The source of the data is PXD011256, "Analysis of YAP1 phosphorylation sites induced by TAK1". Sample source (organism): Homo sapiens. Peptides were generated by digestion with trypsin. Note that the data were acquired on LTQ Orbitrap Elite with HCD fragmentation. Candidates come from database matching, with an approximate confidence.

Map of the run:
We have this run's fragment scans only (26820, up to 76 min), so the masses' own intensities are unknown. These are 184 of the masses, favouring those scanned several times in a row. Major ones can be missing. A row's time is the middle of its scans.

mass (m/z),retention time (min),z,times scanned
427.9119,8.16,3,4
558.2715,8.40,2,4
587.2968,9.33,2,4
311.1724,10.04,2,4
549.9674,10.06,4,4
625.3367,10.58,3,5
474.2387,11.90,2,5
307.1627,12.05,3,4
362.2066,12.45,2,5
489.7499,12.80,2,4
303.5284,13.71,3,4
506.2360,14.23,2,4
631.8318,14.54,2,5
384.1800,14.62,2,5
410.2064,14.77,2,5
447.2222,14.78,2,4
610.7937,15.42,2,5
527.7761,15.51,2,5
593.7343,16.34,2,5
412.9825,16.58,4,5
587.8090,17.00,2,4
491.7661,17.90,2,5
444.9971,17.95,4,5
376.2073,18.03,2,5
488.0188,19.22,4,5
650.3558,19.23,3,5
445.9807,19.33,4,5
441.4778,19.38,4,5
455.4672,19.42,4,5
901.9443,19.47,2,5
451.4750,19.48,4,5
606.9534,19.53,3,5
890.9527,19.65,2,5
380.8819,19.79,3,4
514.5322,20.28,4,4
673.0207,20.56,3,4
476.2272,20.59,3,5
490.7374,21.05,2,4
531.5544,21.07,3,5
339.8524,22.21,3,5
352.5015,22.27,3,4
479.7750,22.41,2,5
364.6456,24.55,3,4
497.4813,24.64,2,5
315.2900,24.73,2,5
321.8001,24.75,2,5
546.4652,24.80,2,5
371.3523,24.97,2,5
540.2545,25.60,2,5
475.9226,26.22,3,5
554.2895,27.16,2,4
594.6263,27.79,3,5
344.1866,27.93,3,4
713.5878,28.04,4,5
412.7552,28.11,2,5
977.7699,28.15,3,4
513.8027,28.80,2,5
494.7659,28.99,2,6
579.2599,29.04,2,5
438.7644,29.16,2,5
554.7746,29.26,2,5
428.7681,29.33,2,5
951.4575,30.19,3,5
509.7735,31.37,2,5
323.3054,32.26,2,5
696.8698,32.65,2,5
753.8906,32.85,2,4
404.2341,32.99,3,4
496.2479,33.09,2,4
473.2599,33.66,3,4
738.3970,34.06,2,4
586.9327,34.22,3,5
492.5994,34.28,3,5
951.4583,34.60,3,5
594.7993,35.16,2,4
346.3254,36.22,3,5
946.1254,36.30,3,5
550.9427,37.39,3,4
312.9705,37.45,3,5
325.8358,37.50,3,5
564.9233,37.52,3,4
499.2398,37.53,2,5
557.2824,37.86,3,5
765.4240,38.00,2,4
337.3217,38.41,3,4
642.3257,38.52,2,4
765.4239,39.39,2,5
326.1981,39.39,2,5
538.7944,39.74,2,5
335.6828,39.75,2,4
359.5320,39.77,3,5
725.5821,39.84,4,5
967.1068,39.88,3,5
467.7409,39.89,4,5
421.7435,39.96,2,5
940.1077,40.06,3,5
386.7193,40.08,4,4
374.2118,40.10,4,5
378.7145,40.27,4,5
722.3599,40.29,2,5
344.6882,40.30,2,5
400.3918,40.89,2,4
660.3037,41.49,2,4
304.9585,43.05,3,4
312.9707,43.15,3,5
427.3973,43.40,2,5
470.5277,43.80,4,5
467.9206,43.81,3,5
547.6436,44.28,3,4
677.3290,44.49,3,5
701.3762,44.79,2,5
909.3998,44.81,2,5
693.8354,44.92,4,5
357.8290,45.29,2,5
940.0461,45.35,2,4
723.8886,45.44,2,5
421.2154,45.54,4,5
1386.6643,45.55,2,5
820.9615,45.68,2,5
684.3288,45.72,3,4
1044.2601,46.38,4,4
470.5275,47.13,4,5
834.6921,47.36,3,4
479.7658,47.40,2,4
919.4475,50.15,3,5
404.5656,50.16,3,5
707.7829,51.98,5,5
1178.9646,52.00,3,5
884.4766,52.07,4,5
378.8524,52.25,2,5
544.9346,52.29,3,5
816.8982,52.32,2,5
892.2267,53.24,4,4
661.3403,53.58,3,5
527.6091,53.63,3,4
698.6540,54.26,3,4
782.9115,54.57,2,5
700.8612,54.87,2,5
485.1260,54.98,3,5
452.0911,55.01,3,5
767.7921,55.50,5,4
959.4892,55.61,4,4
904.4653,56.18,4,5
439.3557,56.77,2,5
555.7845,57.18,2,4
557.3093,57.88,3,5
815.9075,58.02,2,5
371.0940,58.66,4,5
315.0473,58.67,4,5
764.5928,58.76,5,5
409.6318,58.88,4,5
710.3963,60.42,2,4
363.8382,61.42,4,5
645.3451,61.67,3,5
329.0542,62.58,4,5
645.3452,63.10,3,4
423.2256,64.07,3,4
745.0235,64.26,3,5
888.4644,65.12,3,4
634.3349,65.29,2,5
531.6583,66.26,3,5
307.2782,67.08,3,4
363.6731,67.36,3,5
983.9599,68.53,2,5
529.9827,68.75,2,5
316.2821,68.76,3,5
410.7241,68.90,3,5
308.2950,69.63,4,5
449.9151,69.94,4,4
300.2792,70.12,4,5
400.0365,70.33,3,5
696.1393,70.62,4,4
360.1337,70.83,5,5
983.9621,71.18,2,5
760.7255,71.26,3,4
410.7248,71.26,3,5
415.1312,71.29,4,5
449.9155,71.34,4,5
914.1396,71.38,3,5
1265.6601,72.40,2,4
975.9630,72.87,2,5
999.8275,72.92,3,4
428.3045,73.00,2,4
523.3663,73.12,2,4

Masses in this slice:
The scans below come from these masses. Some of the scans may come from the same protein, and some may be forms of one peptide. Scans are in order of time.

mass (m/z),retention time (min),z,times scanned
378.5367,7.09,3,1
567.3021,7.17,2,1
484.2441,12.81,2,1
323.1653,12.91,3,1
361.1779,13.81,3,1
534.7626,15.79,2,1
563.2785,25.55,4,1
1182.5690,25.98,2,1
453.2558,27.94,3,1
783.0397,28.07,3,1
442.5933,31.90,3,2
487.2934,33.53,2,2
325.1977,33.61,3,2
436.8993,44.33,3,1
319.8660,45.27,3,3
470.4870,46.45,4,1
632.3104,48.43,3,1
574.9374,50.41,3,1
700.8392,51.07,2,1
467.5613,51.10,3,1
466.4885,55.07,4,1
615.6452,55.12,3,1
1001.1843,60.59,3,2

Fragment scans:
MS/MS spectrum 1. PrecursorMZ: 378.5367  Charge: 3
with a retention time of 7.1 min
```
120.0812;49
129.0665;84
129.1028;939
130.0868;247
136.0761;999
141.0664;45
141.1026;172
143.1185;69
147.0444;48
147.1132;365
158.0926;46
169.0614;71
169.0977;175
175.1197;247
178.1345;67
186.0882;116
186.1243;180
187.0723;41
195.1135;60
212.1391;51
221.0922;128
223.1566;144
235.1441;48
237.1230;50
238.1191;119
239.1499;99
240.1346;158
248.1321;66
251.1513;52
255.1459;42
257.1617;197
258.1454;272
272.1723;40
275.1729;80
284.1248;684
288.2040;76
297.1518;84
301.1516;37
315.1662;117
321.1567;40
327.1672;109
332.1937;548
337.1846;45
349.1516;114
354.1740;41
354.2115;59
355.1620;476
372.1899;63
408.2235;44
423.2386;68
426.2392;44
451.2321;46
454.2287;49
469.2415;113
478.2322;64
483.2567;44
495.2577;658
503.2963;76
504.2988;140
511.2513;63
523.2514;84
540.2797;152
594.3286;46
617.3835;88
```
Assignment: GKPADAVYGQK
Probability: 99%
Alternatives: nothing close
Protein: Ras GTPase-activating protein-binding protein 1 (G3BP1, Q13283)
Interpreted peaks: 147.1132 y1 +K, 275.1729 y2 +Q, 332.1937 y3 +G, 495.2577 y4 +Y, 248.1321 y4++, 594.3286 y5 +V, 186.1243 b2 +GK, 354.2115 b4 +PA, 469.2415 b5 +D, 540.2797 b6 +A, 129.1028 y1-H2O, 130.0868 y1-NH3, 257.1617 y2-H2O, 258.1454 y2-NH3, 315.1662 y3-NH3, 478.2322 y4-NH3, 169.0977 b2-NH3, 337.1846 b4-NH3, 451.2321 b5-H2O, 523.2514 b6-NH3, 158.0926 internal GQ-CO, 186.0882 internal GQ, 187.0723 internal AD, 221.0922 internal YG, 284.1248 internal PAD, 349.1516 internal YGQ, 355.1620 internal PADA, 454.2287 internal PADAV, 136.0761 imm Y

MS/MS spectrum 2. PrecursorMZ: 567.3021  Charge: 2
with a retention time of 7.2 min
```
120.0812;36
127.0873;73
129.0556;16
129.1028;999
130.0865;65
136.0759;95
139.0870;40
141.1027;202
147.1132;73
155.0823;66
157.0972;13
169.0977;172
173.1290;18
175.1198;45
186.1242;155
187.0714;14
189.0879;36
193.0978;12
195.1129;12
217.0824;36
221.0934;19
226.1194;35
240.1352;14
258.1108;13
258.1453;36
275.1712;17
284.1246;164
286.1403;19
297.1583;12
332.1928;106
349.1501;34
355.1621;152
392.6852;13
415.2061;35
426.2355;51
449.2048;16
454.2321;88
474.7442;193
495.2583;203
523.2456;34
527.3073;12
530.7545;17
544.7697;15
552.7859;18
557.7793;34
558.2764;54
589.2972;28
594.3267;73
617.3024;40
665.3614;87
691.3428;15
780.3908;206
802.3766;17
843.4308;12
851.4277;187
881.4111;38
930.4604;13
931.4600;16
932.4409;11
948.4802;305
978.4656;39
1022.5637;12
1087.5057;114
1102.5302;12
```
Same neutral mass as scan 1, in a different charge state and at about the same time. Recurring here: that scan's b2, y1, y2, y3, y4 and y5.
Assignment: GKPADAVYGQK
Probability: 99%
Alternatives: nothing close
Protein: Ras GTPase-activating protein-binding protein 1 (G3BP1, Q13283)
Interpreted peaks: 147.1132 y1 +K, 275.1712 y2 +Q, 332.1928 y3 +G, 495.2583 y4 +Y, 594.3267 y5 +V, 665.3614 y6 +A, 780.3908 y7 +D, 851.4277 y8 +A, 948.4802 y9 +P, 474.7442 y9++, 186.1242 b2 +GK, 129.1028 y1-H2O, 130.0865 y1-NH3, 258.1453 y2-NH3, 931.4600 y9-NH3, 169.0977 b2-NH3, 226.1194 b5-H2O++, 187.0714 internal AD, 193.0978 internal YG-CO, 221.0934 internal YG, 258.1108 internal ADA, 284.1246 internal PAD, 286.1403 internal DAV, 349.1501 internal YGQ, 355.1621 internal PADA, 449.2048 internal DAVY, 454.2321 internal PADAV, 136.0759 imm Y

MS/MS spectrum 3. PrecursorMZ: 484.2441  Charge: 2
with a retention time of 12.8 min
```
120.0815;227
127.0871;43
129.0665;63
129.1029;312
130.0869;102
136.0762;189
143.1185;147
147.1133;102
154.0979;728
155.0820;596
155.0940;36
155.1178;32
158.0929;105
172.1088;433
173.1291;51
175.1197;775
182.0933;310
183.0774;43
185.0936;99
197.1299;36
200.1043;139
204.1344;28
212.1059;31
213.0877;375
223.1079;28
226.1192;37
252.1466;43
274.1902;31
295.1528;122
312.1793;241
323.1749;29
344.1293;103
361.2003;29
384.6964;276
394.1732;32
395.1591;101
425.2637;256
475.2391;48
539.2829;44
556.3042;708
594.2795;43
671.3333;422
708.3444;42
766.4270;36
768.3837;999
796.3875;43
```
Assignment: QAPDMLHR
Probability: 99%
Alternatives: nothing close
Protein: Ras GTPase-activating protein-binding protein 1 (G3BP1, Q13283)
Interpreted peaks: 175.1197 y1 +R, 312.1793 y2 +H, 425.2637 y3 +L, 556.3042 y4 +M, 671.3333 y5 +D, 768.3837 y6 +P, 384.6964 y6++, 200.1043 b2 +QA, 158.0929 y1-NH3, 295.1528 y2-NH3, 539.2829 y4-NH3, 182.0933 b2-H2O, 183.0774 b2-NH3, 394.1732 b4-H2O, 395.1591 b4-NH3, 172.1088 a2, 475.2391 precursor-H2O++, 185.0936 internal PD-CO, 213.0877 internal PD, 344.1293 internal PDM

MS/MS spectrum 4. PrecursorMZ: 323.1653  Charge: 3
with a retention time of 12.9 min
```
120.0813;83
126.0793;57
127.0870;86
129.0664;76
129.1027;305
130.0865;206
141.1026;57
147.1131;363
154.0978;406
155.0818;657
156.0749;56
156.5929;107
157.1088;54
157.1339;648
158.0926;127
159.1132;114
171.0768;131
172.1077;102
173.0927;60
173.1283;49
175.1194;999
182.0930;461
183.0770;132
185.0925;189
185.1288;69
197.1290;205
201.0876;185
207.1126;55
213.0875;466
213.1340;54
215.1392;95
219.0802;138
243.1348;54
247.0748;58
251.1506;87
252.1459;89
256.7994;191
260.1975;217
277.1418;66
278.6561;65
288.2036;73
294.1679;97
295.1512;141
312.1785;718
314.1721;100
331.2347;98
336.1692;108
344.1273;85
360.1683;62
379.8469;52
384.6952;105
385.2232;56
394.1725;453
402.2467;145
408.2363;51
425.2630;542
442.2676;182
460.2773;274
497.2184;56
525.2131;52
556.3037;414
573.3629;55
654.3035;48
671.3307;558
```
Same neutral mass as scan 3, in a different charge state and at about the same time. The peaks in common include scan 3's y1, y2, y3, y4, y5 and y6++.
Assignment: QAPDMLHR
Probability: 99%
Alternatives: nothing close
Protein: Ras GTPase-activating protein-binding protein 1 (G3BP1, Q13283)
Interpreted peaks: 175.1194 y1 +R, 312.1785 y2 +H, 156.5929 y2++, 425.2630 y3 +L, 213.1340 y3++, 556.3037 y4 +M, 278.6561 y4++, 671.3307 y5 +D, 336.1692 y5++, 384.6952 y6++ +P, 256.7994 y6+++, 157.1088 y1-H2O, 158.0926 y1-NH3, 294.1679 y2-H2O, 295.1512 y2-NH3, 408.2363 y3-NH3, 654.3035 y5-NH3, 182.0930 b2-H2O, 183.0770 b2-NH3, 394.1725 b4-H2O, 525.2131 b5-H2O, 172.1077 a2, 185.0925 internal PD-CO, 213.0875 internal PD, 219.0802 internal DM-CO, 247.0748 internal DM, 251.1506 internal LH, 344.1273 internal PDM, 497.2184 internal DMLH

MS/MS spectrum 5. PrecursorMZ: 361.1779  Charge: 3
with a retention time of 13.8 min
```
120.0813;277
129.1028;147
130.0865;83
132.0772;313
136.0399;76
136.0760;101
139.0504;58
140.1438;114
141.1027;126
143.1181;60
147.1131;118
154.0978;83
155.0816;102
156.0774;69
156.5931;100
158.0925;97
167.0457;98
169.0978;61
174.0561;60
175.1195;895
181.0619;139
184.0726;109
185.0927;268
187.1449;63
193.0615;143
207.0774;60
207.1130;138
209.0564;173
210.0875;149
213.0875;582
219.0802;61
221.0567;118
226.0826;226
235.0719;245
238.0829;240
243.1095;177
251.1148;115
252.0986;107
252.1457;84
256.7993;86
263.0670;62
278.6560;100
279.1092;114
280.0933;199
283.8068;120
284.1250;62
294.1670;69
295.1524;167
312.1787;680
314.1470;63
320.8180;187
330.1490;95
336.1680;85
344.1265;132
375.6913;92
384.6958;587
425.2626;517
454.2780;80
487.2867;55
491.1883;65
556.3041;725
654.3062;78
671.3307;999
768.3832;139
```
Compared with scan 4, the neutral mass is about 114.04 Da heavier. Shared peaks include scan 4's y2++, y3, y4, y4++, y5, y5++, y6++ and y6+++.
Assignment: NQAPDMLHR
Probability: 99%
Alternatives: nothing close
Protein: Ras GTPase-activating protein-binding protein 1 (G3BP1, Q13283)
Interpreted peaks: 175.1195 y1 +R, 312.1787 y2 +H, 156.5931 y2++, 425.2626 y3 +L, 556.3041 y4 +M, 278.6560 y4++, 671.3307 y5 +D, 336.1680 y5++, 768.3832 y6 +P, 384.6958 y6++, 256.7993 y6+++, 243.1095 b2 +NQ, 314.1470 b3 +A, 158.0925 y1-NH3, 294.1670 y2-H2O, 295.1524 y2-NH3, 654.3062 y5-NH3, 375.6913 y6-H2O++, 226.0826 b2-NH3, 141.1027 internal AP-CO, 169.0978 internal AP, 185.0927 internal PD-CO, 213.0875 internal PD, 284.1250 internal APD, 344.1265 internal PDM

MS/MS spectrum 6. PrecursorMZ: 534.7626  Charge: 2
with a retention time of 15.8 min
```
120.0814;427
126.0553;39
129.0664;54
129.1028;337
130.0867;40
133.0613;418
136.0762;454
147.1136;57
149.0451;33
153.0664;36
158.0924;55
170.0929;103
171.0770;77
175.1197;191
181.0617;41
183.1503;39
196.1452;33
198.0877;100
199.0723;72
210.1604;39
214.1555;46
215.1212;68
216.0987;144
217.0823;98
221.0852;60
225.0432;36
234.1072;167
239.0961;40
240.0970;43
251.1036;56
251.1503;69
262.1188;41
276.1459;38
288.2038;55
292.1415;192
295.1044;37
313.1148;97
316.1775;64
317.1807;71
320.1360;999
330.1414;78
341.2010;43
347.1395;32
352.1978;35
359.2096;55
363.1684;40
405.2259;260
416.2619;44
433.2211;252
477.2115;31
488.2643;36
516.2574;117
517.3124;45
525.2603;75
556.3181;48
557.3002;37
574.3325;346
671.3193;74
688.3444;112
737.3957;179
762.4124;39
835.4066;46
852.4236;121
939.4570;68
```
Assignment: KVMSQNFTN
Probability: 98%
Alternatives: nothing close
Protein: Ras GTPase-activating protein-binding protein 1 (G3BP1, Q13283)
Interpreted peaks: 133.0613 y1 +N, 234.1072 y2 +T, 359.2096 b3 +KVM, 688.3444 b6 +SQN, 835.4066 b7 +F, 216.0987 y2-H2O, 217.0823 y2-NH3, 363.1684 y3-H2O, 477.2115 y4-H2O, 210.1604 b2-H2O, 341.2010 b3-H2O, 671.3193 b6-NH3, 330.1414 internal SQN, 347.1395 internal MSQ, 120.0814 imm F

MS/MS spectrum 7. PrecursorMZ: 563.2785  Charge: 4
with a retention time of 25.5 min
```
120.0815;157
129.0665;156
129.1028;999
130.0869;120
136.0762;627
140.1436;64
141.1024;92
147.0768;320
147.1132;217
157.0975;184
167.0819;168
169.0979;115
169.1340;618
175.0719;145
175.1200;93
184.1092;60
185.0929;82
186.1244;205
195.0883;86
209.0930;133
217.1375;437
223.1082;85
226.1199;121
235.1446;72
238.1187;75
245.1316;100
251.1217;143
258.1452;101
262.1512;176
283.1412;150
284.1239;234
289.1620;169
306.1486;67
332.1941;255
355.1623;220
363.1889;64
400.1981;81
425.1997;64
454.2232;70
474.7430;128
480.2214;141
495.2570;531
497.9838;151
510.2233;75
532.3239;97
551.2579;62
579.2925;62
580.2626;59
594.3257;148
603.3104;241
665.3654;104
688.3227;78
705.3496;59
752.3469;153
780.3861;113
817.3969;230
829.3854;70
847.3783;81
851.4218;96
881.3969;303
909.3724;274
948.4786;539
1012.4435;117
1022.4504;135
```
Against scan 2, the neutral mass is about 1116.50 Da heavier. Recurring here: that scan's y3, y4, y5, y6, y7, y8, y9 and y9++.
Assignment: SSYVHGGLDSNGKPADAVYGQK
Probability: 90%
Alternatives: nothing close
Protein: Ras GTPase-activating protein-binding protein 1 (G3BP1, Q13283)
Interpreted peaks: 147.1132 y1 +K, 332.1941 y3 +GQ, 495.2570 y4 +Y, 594.3257 y5 +V, 665.3654 y6 +A, 780.3861 y7 +D, 851.4218 y8 +A, 948.4786 y9 +P, 474.7430 y9++, 175.0719 b2 +SS, 129.1028 y1-H2O, 130.0869 y1-NH3, 258.1452 y2-NH3, 147.0768 a2, 284.1239 internal PAD, 355.1623 internal PADA, 400.1981 internal YVH, 136.0762 imm Y

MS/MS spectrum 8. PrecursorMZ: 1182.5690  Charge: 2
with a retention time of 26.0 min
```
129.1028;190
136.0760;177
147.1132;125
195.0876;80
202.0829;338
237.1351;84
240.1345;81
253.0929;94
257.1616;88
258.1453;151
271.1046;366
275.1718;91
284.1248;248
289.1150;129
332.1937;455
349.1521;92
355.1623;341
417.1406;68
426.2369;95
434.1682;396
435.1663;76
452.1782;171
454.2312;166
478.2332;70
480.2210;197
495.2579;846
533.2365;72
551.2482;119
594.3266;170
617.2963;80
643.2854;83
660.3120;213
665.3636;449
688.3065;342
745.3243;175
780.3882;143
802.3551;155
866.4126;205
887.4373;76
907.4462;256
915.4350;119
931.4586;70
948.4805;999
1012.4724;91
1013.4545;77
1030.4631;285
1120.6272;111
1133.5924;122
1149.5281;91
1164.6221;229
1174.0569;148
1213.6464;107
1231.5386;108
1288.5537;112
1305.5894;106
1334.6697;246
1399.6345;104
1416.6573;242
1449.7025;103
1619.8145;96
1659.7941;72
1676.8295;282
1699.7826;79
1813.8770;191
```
Against scan 7, the neutral mass is about 114.04 Da heavier. Recurring here: scan 7's y1, y3, y4, y5, y6, y7 and y9. Shifted by that mass: that scan's b2 to 289.1150 (b3 here).
Assignment: NSSYVHGGLDSNGKPADAVYGQK
Probability: 99%
Alternatives: nothing close
Protein: Ras GTPase-activating protein-binding protein 1 (G3BP1, Q13283)
Interpreted peaks: 147.1132 y1 +K, 275.1718 y2 +Q, 332.1937 y3 +G, 495.2579 y4 +Y, 594.3266 y5 +V, 665.3636 y6 +A, 780.3882 y7 +D, 948.4805 y9 +PA, 1133.5924 y11 +GK, 1334.6697 y13 +SN, 1449.7025 y14 +D, 1619.8145 y16 +GL, 1676.8295 y17 +G, 1813.8770 y18 +H, 907.4462 y18++, 202.0829 b2 +NS, 289.1150 b3 +S, 452.1782 b4 +Y, 551.2482 b5 +V, 688.3065 b6 +H, 745.3243 b7 +G, 802.3551 b8 +G, 915.4350 b9 +L, 1030.4631 b10 +D, 1231.5386 b12 +SN, 1288.5537 b13 +G, 1416.6573 b14 +K, 1699.7826 b17 +PAD, 129.1028 y1-H2O, 257.1616 y2-H2O, 258.1453 y2-NH3, 478.2332 y4-NH3, 931.4586 y9-NH3, 1659.7941 y17-NH3, 271.1046 b3-H2O, 434.1682 b4-H2O, 533.2365 b5-H2O, 1399.6345 b14-NH3, 660.3120 a6, 887.4373 a9, 1174.0569 precursor-NH3++, 195.0876 internal HG, 237.1351 internal VH, 284.1248 internal PAD, 349.1521 internal YGQ, 355.1623 internal PADA, 454.2312 internal PADAV, 617.2963 internal PADAVY, 136.0760 imm Y

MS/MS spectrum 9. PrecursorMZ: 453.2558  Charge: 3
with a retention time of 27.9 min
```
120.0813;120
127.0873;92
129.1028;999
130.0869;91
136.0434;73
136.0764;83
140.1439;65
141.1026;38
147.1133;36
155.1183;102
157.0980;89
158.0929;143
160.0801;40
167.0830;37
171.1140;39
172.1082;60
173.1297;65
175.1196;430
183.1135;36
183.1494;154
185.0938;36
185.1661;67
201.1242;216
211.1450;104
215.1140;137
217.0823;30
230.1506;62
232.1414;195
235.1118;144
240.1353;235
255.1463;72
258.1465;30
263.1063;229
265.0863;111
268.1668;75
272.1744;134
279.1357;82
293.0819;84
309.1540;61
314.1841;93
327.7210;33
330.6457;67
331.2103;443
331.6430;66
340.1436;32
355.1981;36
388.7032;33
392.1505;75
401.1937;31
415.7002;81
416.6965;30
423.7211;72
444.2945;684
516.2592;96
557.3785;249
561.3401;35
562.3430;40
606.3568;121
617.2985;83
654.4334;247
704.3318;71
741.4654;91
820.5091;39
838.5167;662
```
Assignment: VM[+31.9898]EKPSPLLVGR
Probability: 90%
Alternatives: nothing close
Protein: Ras GTPase-activating protein-binding protein 1 (G3BP1, Q13283) (or a close relative)
Interpreted peaks: 175.1196 y1 +R, 232.1414 y2 +G, 331.2103 y3 +V, 444.2945 y4 +L, 557.3785 y5 +L, 654.4334 y6 +P, 327.7210 y6++, 741.4654 y7 +S, 838.5167 y8 +P, 263.1063 b2 +VM[+31.9898], 392.1505 b3 +E, 617.2985 b5 +KP, 309.1540 b5++, 704.3318 b6 +S, 401.1937 b7++ +P, 158.0929 y1-NH3, 215.1140 y2-NH3, 314.1841 y3-NH3, 820.5091 y8-H2O, 235.1118 a2, 129.1028 internal VG-CO, 157.0980 internal VG, 167.0830 internal PS-H2O, 183.1494 internal PL-CO, 185.0938 internal PS, 211.1450 internal PL, 230.1506 internal EK-CO, 240.1353 internal EK-H2O, 258.1465 internal EK, 265.0863 internal M[+31.9898]E-CO, 293.0819 internal M[+31.9898]E, 355.1981 internal EKP

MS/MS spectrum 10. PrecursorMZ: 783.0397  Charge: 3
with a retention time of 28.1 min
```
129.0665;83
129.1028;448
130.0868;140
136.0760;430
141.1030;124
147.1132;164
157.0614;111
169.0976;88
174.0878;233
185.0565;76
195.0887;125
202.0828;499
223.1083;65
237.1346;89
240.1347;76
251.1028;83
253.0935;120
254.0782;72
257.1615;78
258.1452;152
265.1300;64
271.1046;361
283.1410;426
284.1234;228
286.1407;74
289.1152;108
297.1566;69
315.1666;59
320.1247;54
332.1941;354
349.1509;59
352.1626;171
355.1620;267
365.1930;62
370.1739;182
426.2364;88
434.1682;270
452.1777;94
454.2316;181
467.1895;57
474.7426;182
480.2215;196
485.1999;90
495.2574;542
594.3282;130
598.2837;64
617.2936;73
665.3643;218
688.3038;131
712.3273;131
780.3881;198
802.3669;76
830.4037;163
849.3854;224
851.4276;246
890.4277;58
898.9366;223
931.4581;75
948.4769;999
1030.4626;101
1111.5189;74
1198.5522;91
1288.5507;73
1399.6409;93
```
Compared with scan 8, the neutral mass is about 17.03 Da lighter. Shared peaks include that scan's b10, y1, y3, y4, y5, y6, y7 and y9. Shifted by that mass, divided by the ion's charge: that scan's y18++ to 898.9366.
Assignment: NSSYVHGGLDSN[-17.0265]GKPADAVYGQK
Probability: 70%
Alternatives: nothing close
Protein: Ras GTPase-activating protein-binding protein 1 (G3BP1, Q13283), if the peptide is right
Interpreted peaks: 147.1132 y1 +K, 332.1941 y3 +GQ, 495.2574 y4 +Y, 594.3282 y5 +V, 665.3643 y6 +A, 780.3881 y7 +D, 851.4276 y8 +A, 948.4769 y9 +P, 474.7426 y9++, 830.4037 y17++, 898.9366 y18++ +H, 202.0828 b2 +NS, 289.1152 b3 +S, 452.1777 b4 +Y, 688.3038 b6 +VH, 1030.4626 b10, 129.1028 y1-H2O, 130.0868 y1-NH3, 257.1615 y2-H2O, 258.1452 y2-NH3, 315.1666 y3-NH3, 931.4581 y9-NH3, 890.4277 y18-NH3++, 185.0565 b2-NH3, 271.1046 b3-H2O, 434.1682 b4-H2O, 174.0878 a2, 141.1030 internal PA-CO, 169.0976 internal PA, 195.0887 internal HG, 223.1083 internal SY-CO, 237.1346 internal VH, 251.1028 internal SY, 283.1410 internal N[-17.0265]GK, 284.1234 internal PAD, 286.1407 internal GLD, 349.1509 internal YGQ, 355.1620 internal PADA, 365.1930 internal HGGL, 370.1739 internal SN[-17.0265]GK, 454.2316 internal PADAV, 617.2936 internal PADAVY, 136.0760 imm Y

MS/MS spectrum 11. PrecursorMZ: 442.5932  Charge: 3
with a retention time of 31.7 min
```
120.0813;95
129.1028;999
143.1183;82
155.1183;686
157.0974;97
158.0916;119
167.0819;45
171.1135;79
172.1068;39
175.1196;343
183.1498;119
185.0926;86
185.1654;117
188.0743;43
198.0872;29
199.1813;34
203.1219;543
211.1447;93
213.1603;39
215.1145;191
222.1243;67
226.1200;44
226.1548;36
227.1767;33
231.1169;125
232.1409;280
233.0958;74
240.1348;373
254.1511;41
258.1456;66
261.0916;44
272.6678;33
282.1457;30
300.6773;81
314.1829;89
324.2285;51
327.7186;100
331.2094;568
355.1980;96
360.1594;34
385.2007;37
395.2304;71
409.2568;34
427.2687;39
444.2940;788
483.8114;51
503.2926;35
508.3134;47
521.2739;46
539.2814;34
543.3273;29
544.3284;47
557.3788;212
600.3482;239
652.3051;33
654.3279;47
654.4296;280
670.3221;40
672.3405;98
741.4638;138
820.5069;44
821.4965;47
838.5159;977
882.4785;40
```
Against scan 9, the neutral mass is about 31.99 Da lighter. The peaks in common include that scan's y2, y3, y4, y5, y6, y6++, y7 and y8. Moved by the same mass, divided by the ion's charge: scan 9's b2 to 231.1169, b3 to 360.1594, b6 to 672.3405, b7++ to 385.2007.
Assignment: VMEKPSPLLVGR
Probability: 99%
Alternatives: nothing close
Protein: Ras GTPase-activating protein-binding protein 1 (G3BP1, Q13283) (or a close relative)
Interpreted peaks: 175.1196 y1 +R, 232.1409 y2 +G, 331.2094 y3 +V, 444.2940 y4 +L, 557.3788 y5 +L, 654.4296 y6 +P, 327.7186 y6++, 741.4638 y7 +S, 838.5159 y8 +P, 483.8114 y9++ +K, 231.1169 b2 +VM, 360.1594 b3 +E, 672.3405 b6 +KPS, 385.2007 b7++ +P, 882.4785 b8 +L, 158.0916 y1-NH3, 215.1145 y2-NH3, 314.1829 y3-NH3, 427.2687 y4-NH3, 820.5069 y8-H2O, 821.4965 y8-NH3, 654.3279 b6-H2O, 203.1219 a2, 129.1028 internal VG-CO, 157.0974 internal VG, 167.0819 internal PS-H2O, 183.1498 internal PL-CO, 185.0926 internal PS, 185.1654 internal LV-CO, 199.1813 internal LL-CO, 211.1447 internal PL, 213.1603 internal LV, 226.1548 internal KP, 227.1767 internal LL, 233.0958 internal ME-CO, 240.1348 internal EK-H2O, 258.1456 internal EK, 261.0916 internal ME, 282.1457 internal PSP, 324.2285 internal PLL, 355.1980 internal EKP, 395.2304 internal PSPL, 508.3134 internal PSPLL

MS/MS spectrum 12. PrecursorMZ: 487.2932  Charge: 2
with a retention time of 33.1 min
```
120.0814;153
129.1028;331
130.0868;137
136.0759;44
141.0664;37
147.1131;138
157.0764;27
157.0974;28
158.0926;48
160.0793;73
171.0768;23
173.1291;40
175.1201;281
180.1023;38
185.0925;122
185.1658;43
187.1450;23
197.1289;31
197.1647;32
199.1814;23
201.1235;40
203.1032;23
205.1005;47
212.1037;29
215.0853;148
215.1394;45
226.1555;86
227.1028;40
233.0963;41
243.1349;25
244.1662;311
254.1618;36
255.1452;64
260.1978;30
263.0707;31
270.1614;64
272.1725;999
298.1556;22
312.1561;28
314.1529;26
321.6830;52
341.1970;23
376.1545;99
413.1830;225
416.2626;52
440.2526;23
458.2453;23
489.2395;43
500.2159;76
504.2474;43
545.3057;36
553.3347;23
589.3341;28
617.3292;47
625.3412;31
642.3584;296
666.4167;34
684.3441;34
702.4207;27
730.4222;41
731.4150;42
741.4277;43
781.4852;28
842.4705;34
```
Assignment: KLM[+15.9949]DLLPK
Probability: 90%
Alternatives: nothing close
Protein: Cleavage and polyadenylation specificity factor subunit 6 (CPSF6, Q16630)
Interpreted peaks: 147.1131 y1 +K, 244.1662 y2 +P, 504.2474 b4, 617.3292 b5 +L, 730.4222 b6 +L, 129.1028 y1-H2O, 130.0868 y1-NH3, 226.1555 y2-H2O, 781.4852 y7-CH4SO, 440.2526 b4-CH4SO, 553.3347 b5-CH4SO, 666.4167 b6-CH4SO, 702.4207 a6

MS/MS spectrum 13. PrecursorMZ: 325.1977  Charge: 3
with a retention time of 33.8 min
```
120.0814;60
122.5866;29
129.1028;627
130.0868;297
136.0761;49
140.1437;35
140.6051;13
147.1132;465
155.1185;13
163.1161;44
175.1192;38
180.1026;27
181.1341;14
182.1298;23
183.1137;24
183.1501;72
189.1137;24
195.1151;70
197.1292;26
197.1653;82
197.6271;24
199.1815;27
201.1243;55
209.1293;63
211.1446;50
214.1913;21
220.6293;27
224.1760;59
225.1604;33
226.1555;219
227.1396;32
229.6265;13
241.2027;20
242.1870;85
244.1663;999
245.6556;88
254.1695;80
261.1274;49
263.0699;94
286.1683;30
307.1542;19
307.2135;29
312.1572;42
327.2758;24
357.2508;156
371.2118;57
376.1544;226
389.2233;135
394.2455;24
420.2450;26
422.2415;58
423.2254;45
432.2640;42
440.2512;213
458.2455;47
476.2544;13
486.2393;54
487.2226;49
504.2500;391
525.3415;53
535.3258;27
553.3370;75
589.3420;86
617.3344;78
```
The same neutral mass as scan 12, in a different charge state. Recurring here: scan 12's b4, b5, y1 and y2.
Assignment: KLM[+15.9949]DLLPK
Probability: 99%
Alternatives: nothing close
Protein: Cleavage and polyadenylation specificity factor subunit 6 (CPSF6, Q16630)
Interpreted peaks: 147.1132 y1 +K, 244.1663 y2 +P, 122.5866 y2++, 357.2508 y3 +L, 242.1870 b2 +KL, 389.2233 b3 +M[+15.9949], 195.1151 b3++, 504.2500 b4 +D, 617.3344 b5 +L, 129.1028 y1-H2O, 130.0868 y1-NH3, 226.1555 y2-H2O, 227.1396 y2-NH3, 224.1760 b2-H2O, 225.1604 b2-NH3, 371.2118 b3-H2O, 440.2512 b4-CH4SO, 486.2393 b4-H2O, 487.2226 b4-NH3, 553.3370 b5-CH4SO, 214.1913 a2, 476.2544 a4, 589.3420 a5, 183.1501 internal LP-CO, 211.1446 internal LP, 261.1274 internal LM[+15.9949], 263.0699 internal M[+15.9949]D, 376.1544 internal LM[+15.9949]D

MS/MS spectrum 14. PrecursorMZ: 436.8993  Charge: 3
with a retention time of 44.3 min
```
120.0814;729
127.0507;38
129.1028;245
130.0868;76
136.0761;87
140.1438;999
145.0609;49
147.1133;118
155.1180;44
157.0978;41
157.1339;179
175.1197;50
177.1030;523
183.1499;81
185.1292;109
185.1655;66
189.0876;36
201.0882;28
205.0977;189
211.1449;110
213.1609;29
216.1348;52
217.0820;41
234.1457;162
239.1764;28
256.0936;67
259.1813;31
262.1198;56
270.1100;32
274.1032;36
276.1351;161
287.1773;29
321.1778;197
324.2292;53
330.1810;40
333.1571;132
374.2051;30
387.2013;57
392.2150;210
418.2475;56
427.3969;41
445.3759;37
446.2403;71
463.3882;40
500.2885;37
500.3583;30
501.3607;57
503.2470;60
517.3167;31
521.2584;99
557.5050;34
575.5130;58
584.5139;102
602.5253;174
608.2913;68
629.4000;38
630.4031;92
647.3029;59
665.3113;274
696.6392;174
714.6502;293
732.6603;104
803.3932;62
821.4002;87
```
Assignment: GFALVGVGSEASSK
Probability: 99%
Alternatives: nothing close
Protein: Cleavage and polyadenylation specificity factor subunit 6 (CPSF6, Q16630)
Interpreted peaks: 147.1133 y1 +K, 234.1457 y2 +S, 321.1778 y3 +S, 392.2150 y4 +A, 521.2584 y5 +E, 608.2913 y6 +S, 665.3113 y7 +G, 333.1571 y7++, 821.4002 y9 +GV, 205.0977 b2 +GF, 276.1351 b3 +A, 129.1028 y1-H2O, 130.0868 y1-NH3, 216.1348 y2-H2O, 374.2051 y4-H2O, 503.2470 y5-H2O, 647.3029 y7-H2O, 803.3932 y9-H2O, 177.1030 a2, 127.0507 internal GS-H2O, 145.0609 internal GS, 157.0978 internal VG, 157.1339 internal AL-CO, 185.1292 internal AL, 185.1655 internal LV-CO, 189.0876 internal SE-CO, 201.0882 internal EA, 213.1609 internal LV, 217.0820 internal SE, 256.0936 internal GSE-H2O, 274.1032 internal GSE, 120.0814 imm F

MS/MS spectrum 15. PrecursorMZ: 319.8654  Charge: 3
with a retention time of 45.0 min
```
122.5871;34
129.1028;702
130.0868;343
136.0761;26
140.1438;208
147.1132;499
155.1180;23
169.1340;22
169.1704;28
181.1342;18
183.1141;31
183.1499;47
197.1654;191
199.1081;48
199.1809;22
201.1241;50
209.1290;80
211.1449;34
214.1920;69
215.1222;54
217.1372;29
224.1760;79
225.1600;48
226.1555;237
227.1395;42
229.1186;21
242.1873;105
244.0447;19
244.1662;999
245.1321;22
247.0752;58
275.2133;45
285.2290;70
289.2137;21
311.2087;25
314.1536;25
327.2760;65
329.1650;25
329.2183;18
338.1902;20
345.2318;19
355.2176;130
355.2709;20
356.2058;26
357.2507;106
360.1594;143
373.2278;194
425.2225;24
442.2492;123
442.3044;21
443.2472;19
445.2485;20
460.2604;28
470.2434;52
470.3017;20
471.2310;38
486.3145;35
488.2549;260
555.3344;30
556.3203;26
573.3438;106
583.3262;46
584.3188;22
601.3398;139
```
Compared with scan 13, this peptide measures about 16.00 Da lighter. The peaks in common include scan 13's b2, y1, y2, y2++ and y3. Moved by the same mass: that scan's b3 to 373.2278, b4 to 488.2549, b5 to 601.3398.
Assignment: KLMDLLPK
Probability: 99%
Alternatives: nothing close
Protein: Cleavage and polyadenylation specificity factor subunit 6 (CPSF6, Q16630)
Interpreted peaks: 147.1132 y1 +K, 244.1662 y2 +P, 122.5871 y2++, 357.2507 y3 +L, 242.1873 b2 +KL, 373.2278 b3 +M, 488.2549 b4 +D, 601.3398 b5 +L, 129.1028 y1-H2O, 130.0868 y1-NH3, 226.1555 y2-H2O, 227.1395 y2-NH3, 224.1760 b2-H2O, 225.1600 b2-NH3, 355.2176 b3-H2O, 470.2434 b4-H2O, 471.2310 b4-NH3, 583.3262 b5-H2O, 584.3188 b5-NH3, 214.1920 a2, 345.2318 a3, 460.2604 a4, 573.3438 a5, 183.1499 internal LP-CO, 201.1241 internal DL-CO, 211.1449 internal LP, 217.1372 internal LM-CO, 229.1186 internal DL, 245.1321 internal LM, 247.0752 internal MD, 360.1594 internal LMD

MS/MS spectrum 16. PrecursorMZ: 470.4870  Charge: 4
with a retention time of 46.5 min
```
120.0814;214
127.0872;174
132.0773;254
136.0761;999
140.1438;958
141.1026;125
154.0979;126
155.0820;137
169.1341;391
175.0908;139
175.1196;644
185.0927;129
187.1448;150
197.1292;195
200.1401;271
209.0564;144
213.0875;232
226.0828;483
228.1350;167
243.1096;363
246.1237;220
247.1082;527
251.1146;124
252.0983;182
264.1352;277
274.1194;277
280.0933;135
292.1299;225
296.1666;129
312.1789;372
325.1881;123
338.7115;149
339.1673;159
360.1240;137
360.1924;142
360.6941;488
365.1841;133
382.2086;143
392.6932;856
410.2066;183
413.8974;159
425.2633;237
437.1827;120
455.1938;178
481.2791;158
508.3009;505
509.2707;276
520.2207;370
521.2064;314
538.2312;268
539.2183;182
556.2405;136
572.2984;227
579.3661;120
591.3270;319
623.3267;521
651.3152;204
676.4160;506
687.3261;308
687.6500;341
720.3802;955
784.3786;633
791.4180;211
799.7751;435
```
Compared with scan 5, this peptide measures about 797.41 Da heavier. The peaks in common include that scan's y1, y2 and y3.
Assignment: QYYTLLNQAPDM[+15.9949]LHR
Probability: 99%
Alternatives: nothing close
Protein: Ras GTPase-activating protein-binding protein 1 (G3BP1, Q13283)
Interpreted peaks: 175.1196 y1 +R, 312.1789 y2 +H, 425.2633 y3 +L, 572.2984 y4 +M[+15.9949], 687.3261 y5 +D, 784.3786 y6 +P, 392.6932 y6++, 292.1299 b2 +QY, 455.1938 b3 +Y, 556.2405 b4 +T, 508.3009 y4-CH4SO, 623.3267 y5-CH4SO, 720.3802 y6-CH4SO, 360.6941 y6-CH4SO++, 791.4180 y7-CH4SO, 274.1194 b2-H2O, 437.1827 b3-H2O, 538.2312 b4-H2O, 539.2183 b4-NH3, 651.3152 b5-H2O, 264.1352 a2, 360.1240 internal PDM[+15.9949], 136.0761 imm Y
Further peaks fit a co-eluting peptide: NLPPSGAVPVTGIPPHVVK, charge 4, m/z 470.53; its peaks: 228.1350 b2, 325.1881 b3, 509.2707 b5, 579.3661 y5, 676.4160 y6

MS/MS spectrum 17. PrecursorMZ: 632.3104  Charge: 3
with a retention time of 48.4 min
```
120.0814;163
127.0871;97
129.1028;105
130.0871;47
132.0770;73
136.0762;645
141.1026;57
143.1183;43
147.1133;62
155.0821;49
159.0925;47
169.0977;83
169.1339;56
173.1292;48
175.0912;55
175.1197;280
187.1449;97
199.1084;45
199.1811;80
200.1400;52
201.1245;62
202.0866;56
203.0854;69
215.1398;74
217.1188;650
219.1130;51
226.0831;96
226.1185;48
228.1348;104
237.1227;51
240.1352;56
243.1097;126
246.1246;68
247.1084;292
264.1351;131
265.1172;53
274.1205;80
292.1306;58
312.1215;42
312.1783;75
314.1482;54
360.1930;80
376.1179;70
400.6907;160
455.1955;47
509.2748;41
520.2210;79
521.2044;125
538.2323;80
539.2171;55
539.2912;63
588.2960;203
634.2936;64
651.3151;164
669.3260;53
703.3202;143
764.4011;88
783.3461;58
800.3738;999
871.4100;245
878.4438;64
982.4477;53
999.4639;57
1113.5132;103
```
Relative to scan 16, this peptide measures about 15.99 Da heavier. Shared peaks include scan 16's b2, b3, y1 and y2. Shifted by that mass, divided by the ion's charge: that scan's y4 to 588.2960, y5 to 703.3202, y6 to 800.3738, y6++ to 400.6907.
Assignment: QYYTLLNQAPDM[+31.9898]LHR
Probability: 90%
Alternatives: nothing close
Protein: Ras GTPase-activating protein-binding protein 1 (G3BP1, Q13283)
Interpreted peaks: 175.1197 y1 +R, 312.1783 y2 +H, 588.2960 y4 +M[+31.9898]L, 703.3202 y5 +D, 800.3738 y6 +P, 400.6907 y6++, 871.4100 y7 +A, 999.4639 y8 +Q, 1113.5132 y9 +N, 292.1306 b2 +QY, 455.1955 b3 +Y, 669.3260 b5 +TL, 783.3461 y6-NH3, 982.4477 y8-NH3, 274.1205 b2-H2O, 538.2323 b4-H2O, 539.2171 b4-NH3, 651.3151 b5-H2O, 764.4011 b6-H2O, 878.4438 b7-H2O, 264.1351 a2, 141.1026 internal AP-CO, 169.0977 internal AP, 187.1449 internal TL-CO, 200.1400 internal LN-CO, 215.1398 internal TL, 228.1348 internal LN, 237.1227 internal YT-CO, 243.1097 internal NQ, 247.1084 internal YT-H2O, 265.1172 internal YT, 314.1482 internal NQA, 376.1179 internal PDM[+31.9898], 136.0762 imm Y

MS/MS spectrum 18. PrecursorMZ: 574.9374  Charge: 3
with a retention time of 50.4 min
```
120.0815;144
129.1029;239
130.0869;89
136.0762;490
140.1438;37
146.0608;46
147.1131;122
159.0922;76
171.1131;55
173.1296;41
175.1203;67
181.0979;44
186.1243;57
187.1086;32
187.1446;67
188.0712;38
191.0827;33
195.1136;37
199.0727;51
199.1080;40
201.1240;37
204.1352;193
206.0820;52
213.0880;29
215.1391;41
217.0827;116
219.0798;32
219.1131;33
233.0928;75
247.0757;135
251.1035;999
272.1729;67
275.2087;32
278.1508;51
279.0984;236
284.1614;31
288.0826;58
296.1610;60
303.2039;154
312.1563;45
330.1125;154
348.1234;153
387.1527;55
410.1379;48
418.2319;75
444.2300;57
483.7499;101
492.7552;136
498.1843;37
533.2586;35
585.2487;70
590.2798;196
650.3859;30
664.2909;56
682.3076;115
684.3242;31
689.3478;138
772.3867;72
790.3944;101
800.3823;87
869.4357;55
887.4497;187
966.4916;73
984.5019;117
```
Assignment: DYMDTLPPTVGDDVGK
Probability: 99%
Alternatives: nothing close
Protein: Cleavage and polyadenylation specificity factor subunit 6 (CPSF6, Q16630)
Interpreted peaks: 147.1131 y1 +K, 204.1352 y2 +G, 303.2039 y3 +V, 418.2319 y4 +D, 533.2586 y5 +D, 590.2798 y6 +G, 689.3478 y7 +V, 790.3944 y8 +T, 887.4497 y9 +P, 444.2300 y9++, 984.5019 y10 +P, 492.7552 y10++, 279.0984 b2 +DY, 410.1379 b3 +M, 129.1029 y1-H2O, 130.0869 y1-NH3, 186.1243 y2-H2O, 187.1086 y2-NH3, 772.3867 y8-H2O, 869.4357 y9-H2O, 966.4916 y10-H2O, 483.7499 y10-H2O++, 251.1035 a2, 171.1131 internal PT-CO, 173.1296 internal TV-CO, 181.0979 internal PT-H2O, 187.1446 internal TL-CO, 195.1136 internal PP, 199.0727 internal DT-H2O, 199.1080 internal PT, 201.1240 internal TV, 215.1391 internal TL, 217.0827 internal DT, 219.0798 internal MD-CO, 247.0757 internal MD, 278.1508 internal PPT-H2O, 288.0826 internal GDD, 296.1610 internal PPT, 330.1125 internal MDT-H2O, 348.1234 internal MDT, 387.1527 internal VGDD, 136.0762 imm Y

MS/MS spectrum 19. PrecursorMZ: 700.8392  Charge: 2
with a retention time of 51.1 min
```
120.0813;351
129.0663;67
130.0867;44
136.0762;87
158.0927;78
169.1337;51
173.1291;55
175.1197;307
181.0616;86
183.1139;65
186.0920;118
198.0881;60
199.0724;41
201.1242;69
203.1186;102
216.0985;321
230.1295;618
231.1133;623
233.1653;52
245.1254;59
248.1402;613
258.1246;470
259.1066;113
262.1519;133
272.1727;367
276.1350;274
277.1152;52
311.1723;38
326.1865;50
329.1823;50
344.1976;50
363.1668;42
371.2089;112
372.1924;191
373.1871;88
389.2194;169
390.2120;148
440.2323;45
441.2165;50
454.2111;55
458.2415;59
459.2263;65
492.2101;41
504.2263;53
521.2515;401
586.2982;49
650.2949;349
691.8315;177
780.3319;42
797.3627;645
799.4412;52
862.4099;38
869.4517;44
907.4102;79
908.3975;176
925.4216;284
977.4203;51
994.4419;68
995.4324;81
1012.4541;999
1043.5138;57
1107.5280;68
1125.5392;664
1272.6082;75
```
Assignment: QFLSQFEMQSR
Probability: 99%
Alternatives: nothing close
Protein: Cleavage and polyadenylation specificity factor subunit 6 (CPSF6, Q16630)
Interpreted peaks: 175.1197 y1 +R, 262.1519 y2 +S, 390.2120 y3 +Q, 521.2515 y4 +M, 650.2949 y5 +E, 797.3627 y6 +F, 925.4216 y7 +Q, 1012.4541 y8 +S, 1125.5392 y9 +L, 1272.6082 y10 +F, 276.1350 b2 +QF, 389.2194 b3 +L, 158.0927 y1-NH3, 245.1254 y2-NH3, 373.1871 y3-NH3, 504.2263 y4-NH3, 780.3319 y6-NH3, 907.4102 y7-H2O, 908.3975 y7-NH3, 454.2111 y7-H2O++, 995.4324 y8-NH3, 1107.5280 y9-H2O, 258.1246 b2-H2O, 259.1066 b2-NH3, 371.2089 b3-H2O, 372.1924 b3-NH3, 458.2415 b4-H2O, 459.2263 b4-NH3, 586.2982 b5-H2O, 862.4099 b7-H2O, 994.4419 b8-NH3, 248.1402 a2, 691.8315 precursor-H2O++, 173.1291 internal LS-CO, 183.1139 internal LS-H2O, 198.0881 internal SQ-H2O, 201.1242 internal LS, 216.0985 internal SQ, 311.1723 internal LSQ-H2O, 329.1823 internal LSQ, 363.1668 internal SQF, 492.2101 internal SQFE, 120.0813 imm F

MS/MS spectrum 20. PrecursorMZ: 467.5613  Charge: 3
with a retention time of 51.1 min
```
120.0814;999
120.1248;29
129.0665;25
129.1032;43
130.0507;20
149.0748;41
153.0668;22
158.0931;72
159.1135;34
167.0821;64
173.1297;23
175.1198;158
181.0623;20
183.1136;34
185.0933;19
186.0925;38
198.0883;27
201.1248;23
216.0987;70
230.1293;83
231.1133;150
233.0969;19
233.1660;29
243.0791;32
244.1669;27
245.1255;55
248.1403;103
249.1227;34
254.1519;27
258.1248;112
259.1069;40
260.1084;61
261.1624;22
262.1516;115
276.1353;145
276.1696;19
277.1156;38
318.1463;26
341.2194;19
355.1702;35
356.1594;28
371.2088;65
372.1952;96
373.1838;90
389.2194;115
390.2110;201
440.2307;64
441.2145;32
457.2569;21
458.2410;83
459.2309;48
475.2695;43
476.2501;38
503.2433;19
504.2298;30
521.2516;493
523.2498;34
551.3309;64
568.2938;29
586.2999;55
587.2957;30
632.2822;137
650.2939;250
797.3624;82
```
Same neutral mass as scan 19, in a different charge state and at about the same time. The peaks in common include scan 19's b2, b3, y1, y2, y3, y4, y5 and y6.
Assignment: QFLSQFEMQSR
Probability: 99%
Alternatives: nothing close
Protein: Cleavage and polyadenylation specificity factor subunit 6 (CPSF6, Q16630)
Interpreted peaks: 175.1198 y1 +R, 262.1516 y2 +S, 390.2110 y3 +Q, 521.2516 y4 +M, 650.2939 y5 +E, 797.3624 y6 +F, 276.1353 b2 +QF, 389.2194 b3 +L, 476.2501 b4 +S, 158.0931 y1-NH3, 245.1255 y2-NH3, 373.1838 y3-NH3, 503.2433 y4-H2O, 504.2298 y4-NH3, 632.2822 y5-H2O, 258.1248 b2-H2O, 259.1069 b2-NH3, 371.2088 b3-H2O, 372.1952 b3-NH3, 458.2410 b4-H2O, 586.2999 b5-H2O, 248.1403 a2, 173.1297 internal LS-CO, 183.1136 internal LS-H2O, 198.0883 internal SQ-H2O, 201.1248 internal LS, 216.0987 internal SQ, 233.1660 internal FL-CO, 260.1084 internal MQ, 261.1624 internal FL, 120.0814 imm F

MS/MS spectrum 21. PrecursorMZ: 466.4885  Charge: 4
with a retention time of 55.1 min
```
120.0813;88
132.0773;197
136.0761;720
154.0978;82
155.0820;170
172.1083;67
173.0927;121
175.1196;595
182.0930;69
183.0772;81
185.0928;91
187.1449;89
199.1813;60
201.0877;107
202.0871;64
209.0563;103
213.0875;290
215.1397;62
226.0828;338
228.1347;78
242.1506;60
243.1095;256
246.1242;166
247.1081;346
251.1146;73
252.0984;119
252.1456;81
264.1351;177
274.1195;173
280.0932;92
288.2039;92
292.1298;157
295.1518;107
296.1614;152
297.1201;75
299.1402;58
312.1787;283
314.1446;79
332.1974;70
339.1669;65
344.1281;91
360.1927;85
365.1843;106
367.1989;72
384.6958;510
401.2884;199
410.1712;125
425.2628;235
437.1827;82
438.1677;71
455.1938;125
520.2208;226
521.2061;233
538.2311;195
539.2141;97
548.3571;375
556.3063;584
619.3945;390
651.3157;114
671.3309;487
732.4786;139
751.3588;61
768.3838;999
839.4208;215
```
Relative to scan 16, the neutral mass is about 15.99 Da lighter. Recurring here: scan 16's b2, b3, y1, y2 and y3. Shifted by that mass, divided by the ion's charge: that scan's y4 to 556.3063, y5 to 671.3309, y6 to 768.3838, y6++ to 384.6958.
Assignment: QYYTLLNQAPDMLHR
Probability: 99%
Alternatives: nothing close
Protein: Ras GTPase-activating protein-binding protein 1 (G3BP1, Q13283)
Interpreted peaks: 175.1196 y1 +R, 312.1787 y2 +H, 425.2628 y3 +L, 556.3063 y4 +M, 671.3309 y5 +D, 768.3838 y6 +P, 384.6958 y6++, 839.4208 y7 +A, 292.1298 b2 +QY, 455.1938 b3 +Y, 295.1518 y2-NH3, 751.3588 y6-NH3, 274.1195 b2-H2O, 437.1827 b3-H2O, 438.1677 b3-NH3, 538.2311 b4-H2O, 539.2141 b4-NH3, 651.3157 b5-H2O, 264.1351 a2, 185.0928 internal PD-CO, 187.1449 internal TL-CO, 213.0875 internal PD, 215.1397 internal TL, 228.1347 internal LN, 243.1095 internal NQ, 314.1446 internal NQA, 344.1281 internal PDM, 136.0761 imm Y
Further peaks fit a co-eluting peptide: EALAFIIR, charge 2, m/z 466.78; its peaks: 201.0877 b2, 288.2039 y2, 401.2884 y3, 548.3571 y4, 619.3945 y5, 732.4786 y6

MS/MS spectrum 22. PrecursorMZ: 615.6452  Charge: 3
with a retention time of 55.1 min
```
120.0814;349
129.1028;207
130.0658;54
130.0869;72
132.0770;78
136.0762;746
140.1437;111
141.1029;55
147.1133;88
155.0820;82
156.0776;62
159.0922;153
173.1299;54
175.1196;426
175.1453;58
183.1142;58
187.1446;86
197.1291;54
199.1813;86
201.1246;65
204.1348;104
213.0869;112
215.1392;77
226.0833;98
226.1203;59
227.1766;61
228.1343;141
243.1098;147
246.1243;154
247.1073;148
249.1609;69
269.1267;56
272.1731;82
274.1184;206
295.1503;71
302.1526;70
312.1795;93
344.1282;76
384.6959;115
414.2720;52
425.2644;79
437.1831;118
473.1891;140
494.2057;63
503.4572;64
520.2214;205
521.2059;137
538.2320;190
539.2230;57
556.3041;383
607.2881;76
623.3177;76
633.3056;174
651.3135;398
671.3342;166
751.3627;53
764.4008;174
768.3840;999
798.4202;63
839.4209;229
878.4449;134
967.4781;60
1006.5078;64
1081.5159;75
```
Compared with scan 21, this peptide measures about 18.01 Da lighter. Shared peaks include scan 21's y1, y2, y3, y4, y5, y6, y6++ and y7.
Assignment: QYYT[-18.0106]LLNQAPDMLHR
Probability: 85%
Alternatives: nothing close
Protein: Ras GTPase-activating protein-binding protein 1 (G3BP1, Q13283)
Interpreted peaks: 175.1196 y1 +R, 312.1795 y2 +H, 425.2644 y3 +L, 556.3041 y4 +M, 671.3342 y5 +D, 768.3840 y6 +P, 384.6959 y6++, 839.4209 y7 +A, 967.4781 y8 +Q, 1081.5159 y9 +N, 538.2320 b4, 651.3135 b5 +L, 764.4008 b6 +L, 878.4449 b7 +N, 1006.5078 b8 +Q, 295.1503 y2-NH3, 751.3627 y6-NH3, 274.1184 b2-H2O, 437.1831 b3-H2O, 520.2214 b4-H2O, 521.2059 b4-NH3, 633.3056 b5-H2O, 623.3177 a5, 197.1291 internal T[-18.0106]L, 199.1813 internal LL-CO, 213.0869 internal PD, 227.1766 internal LL, 228.1343 internal LN, 243.1098 internal NQ, 247.1073 internal YT[-18.0106], 344.1282 internal PDM, 136.0762 imm Y

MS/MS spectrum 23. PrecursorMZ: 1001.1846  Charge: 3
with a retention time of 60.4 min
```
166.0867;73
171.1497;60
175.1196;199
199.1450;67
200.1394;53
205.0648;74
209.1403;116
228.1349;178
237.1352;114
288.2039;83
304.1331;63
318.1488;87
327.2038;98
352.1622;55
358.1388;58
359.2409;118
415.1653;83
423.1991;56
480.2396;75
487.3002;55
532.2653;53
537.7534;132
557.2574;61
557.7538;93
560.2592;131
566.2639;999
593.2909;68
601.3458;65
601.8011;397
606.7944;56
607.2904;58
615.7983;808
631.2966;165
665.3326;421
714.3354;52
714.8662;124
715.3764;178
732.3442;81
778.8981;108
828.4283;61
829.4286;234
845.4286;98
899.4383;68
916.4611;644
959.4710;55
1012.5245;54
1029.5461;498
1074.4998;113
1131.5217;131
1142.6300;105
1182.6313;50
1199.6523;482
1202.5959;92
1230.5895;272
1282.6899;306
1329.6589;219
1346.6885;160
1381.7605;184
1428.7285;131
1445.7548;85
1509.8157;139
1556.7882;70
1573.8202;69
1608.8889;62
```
Assignment: HVDAHATLNDGVVVQVM[+15.9949]GLLSNNNQALR
Probability: 99%
Alternatives: nothing close
Protein: Ras GTPase-activating protein-binding protein 1 (G3BP1, Q13283)
Interpreted peaks: 175.1196 y1 +R, 288.2039 y2 +L, 359.2409 y3 +A, 487.3002 y4 +Q, 601.3458 y5 +N, 829.4286 y7 +NN, 916.4611 y8 +S, 1029.5461 y9 +L, 1142.6300 y10 +L, 1199.6523 y11 +G, 1346.6885 y12 +M[+15.9949], 1445.7548 y13 +V, 1573.8202 y14 +Q, 237.1352 b2 +HV, 352.1622 b3 +D, 423.1991 b4 +A, 560.2592 b5 +H, 631.2966 b6 +A, 732.3442 b7 +T, 845.4286 b8 +L, 959.4710 b9 +N, 480.2396 b9++, 1074.4998 b10 +D, 537.7534 b10++, 1131.5217 b11 +G, 566.2639 b11++, 1230.5895 b12 +V, 615.7983 b12++, 1329.6589 b13 +V, 665.3326 b13++, 1428.7285 b14 +V, 714.8662 b14++, 1556.7882 b15 +Q, 778.8981 b15++, 828.4283 b16++ +V, 899.4383 y8-NH3, 1012.5245 y9-NH3, 1182.6313 y11-NH3, 1282.6899 y12-CH4SO, 1381.7605 y13-CH4SO, 1509.8157 y14-CH4SO, 1608.8889 y15-CH4SO, 714.3354 b7-H2O, 557.2574 b11-H2O++, 557.7538 b11-NH3++, 606.7944 b12-H2O++, 607.2904 b12-NH3++, 209.1403 a2, 532.2653 a5, 1202.5959 a12, 171.1497 internal VV-CO, 199.1450 internal VV, 200.1394 internal LN-CO, 205.0648 internal M[+15.9949]G, 228.1349 internal LN, 304.1331 internal VM[+15.9949]G, 318.1488 internal M[+15.9949]GL, 327.2038 internal VVQ

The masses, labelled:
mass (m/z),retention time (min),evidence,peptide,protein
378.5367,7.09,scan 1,GKPADAVYGQK,G3BP1
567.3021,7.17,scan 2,GKPADAVYGQK,G3BP1
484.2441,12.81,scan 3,QAPDMLHR,G3BP1
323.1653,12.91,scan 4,QAPDMLHR,G3BP1
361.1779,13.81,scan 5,NQAPDMLHR,G3BP1
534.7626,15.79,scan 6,KVMSQNFTN,G3BP1
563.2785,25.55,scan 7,SSYVHGGLDSNGKPADAVYGQK,G3BP1
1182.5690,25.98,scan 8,NSSYVHGGLDSNGKPADAVYGQK,G3BP1
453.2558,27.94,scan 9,VM[+31.9898]EKPSPLLVGR,G3BP1 (or a close relative)
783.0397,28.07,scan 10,NSSYVHGGLDSN[-17.0265]GKPADAVYGQK (uncertain),"G3BP1, if the peptide is right"
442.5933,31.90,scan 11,VMEKPSPLLVGR,G3BP1 (or a close relative)
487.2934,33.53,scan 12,KLM[+15.9949]DLLPK,CPSF6
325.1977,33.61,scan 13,KLM[+15.9949]DLLPK,CPSF6
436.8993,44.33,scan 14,GFALVGVGSEASSK,CPSF6
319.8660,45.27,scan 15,KLMDLLPK,CPSF6
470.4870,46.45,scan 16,QYYTLLNQAPDM[+15.9949]LHR,G3BP1
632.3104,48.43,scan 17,QYYTLLNQAPDM[+31.9898]LHR,G3BP1
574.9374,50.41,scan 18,DYMDTLPPTVGDDVGK,CPSF6
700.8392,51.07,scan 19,QFLSQFEMQSR,CPSF6
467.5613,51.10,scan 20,QFLSQFEMQSR,CPSF6
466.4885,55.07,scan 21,QYYTLLNQAPDMLHR,G3BP1
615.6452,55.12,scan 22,QYYT[-18.0106]LLNQAPDMLHR,G3BP1
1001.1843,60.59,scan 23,HVDAHATLNDGVVVQVM[+15.9949]GLLSNNNQALR,G3BP1

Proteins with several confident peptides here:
- Scans 1, 2, 3, 4, 5, 6, 7, 8, 9, 11, 16, 17, 21, 22 and 23: 9 peptides of Ras GTPase-activating protein-binding protein 1 (G3BP1, Q13283). These scans cover residues 2-13, 18-32, 37-59, 64-72 and 79-106 of its 466 residues. 1 of the peptides could also come from a close relative. Scan 10 may belong here too.
- Scans 12, 13, 14, 15, 18, 19 and 20: 4 peptides of Cleavage and polyadenylation specificity factor subunit 6 (CPSF6, Q16630). These scans cover residues 51-66, 125-146 and 162-172 of its 551 residues.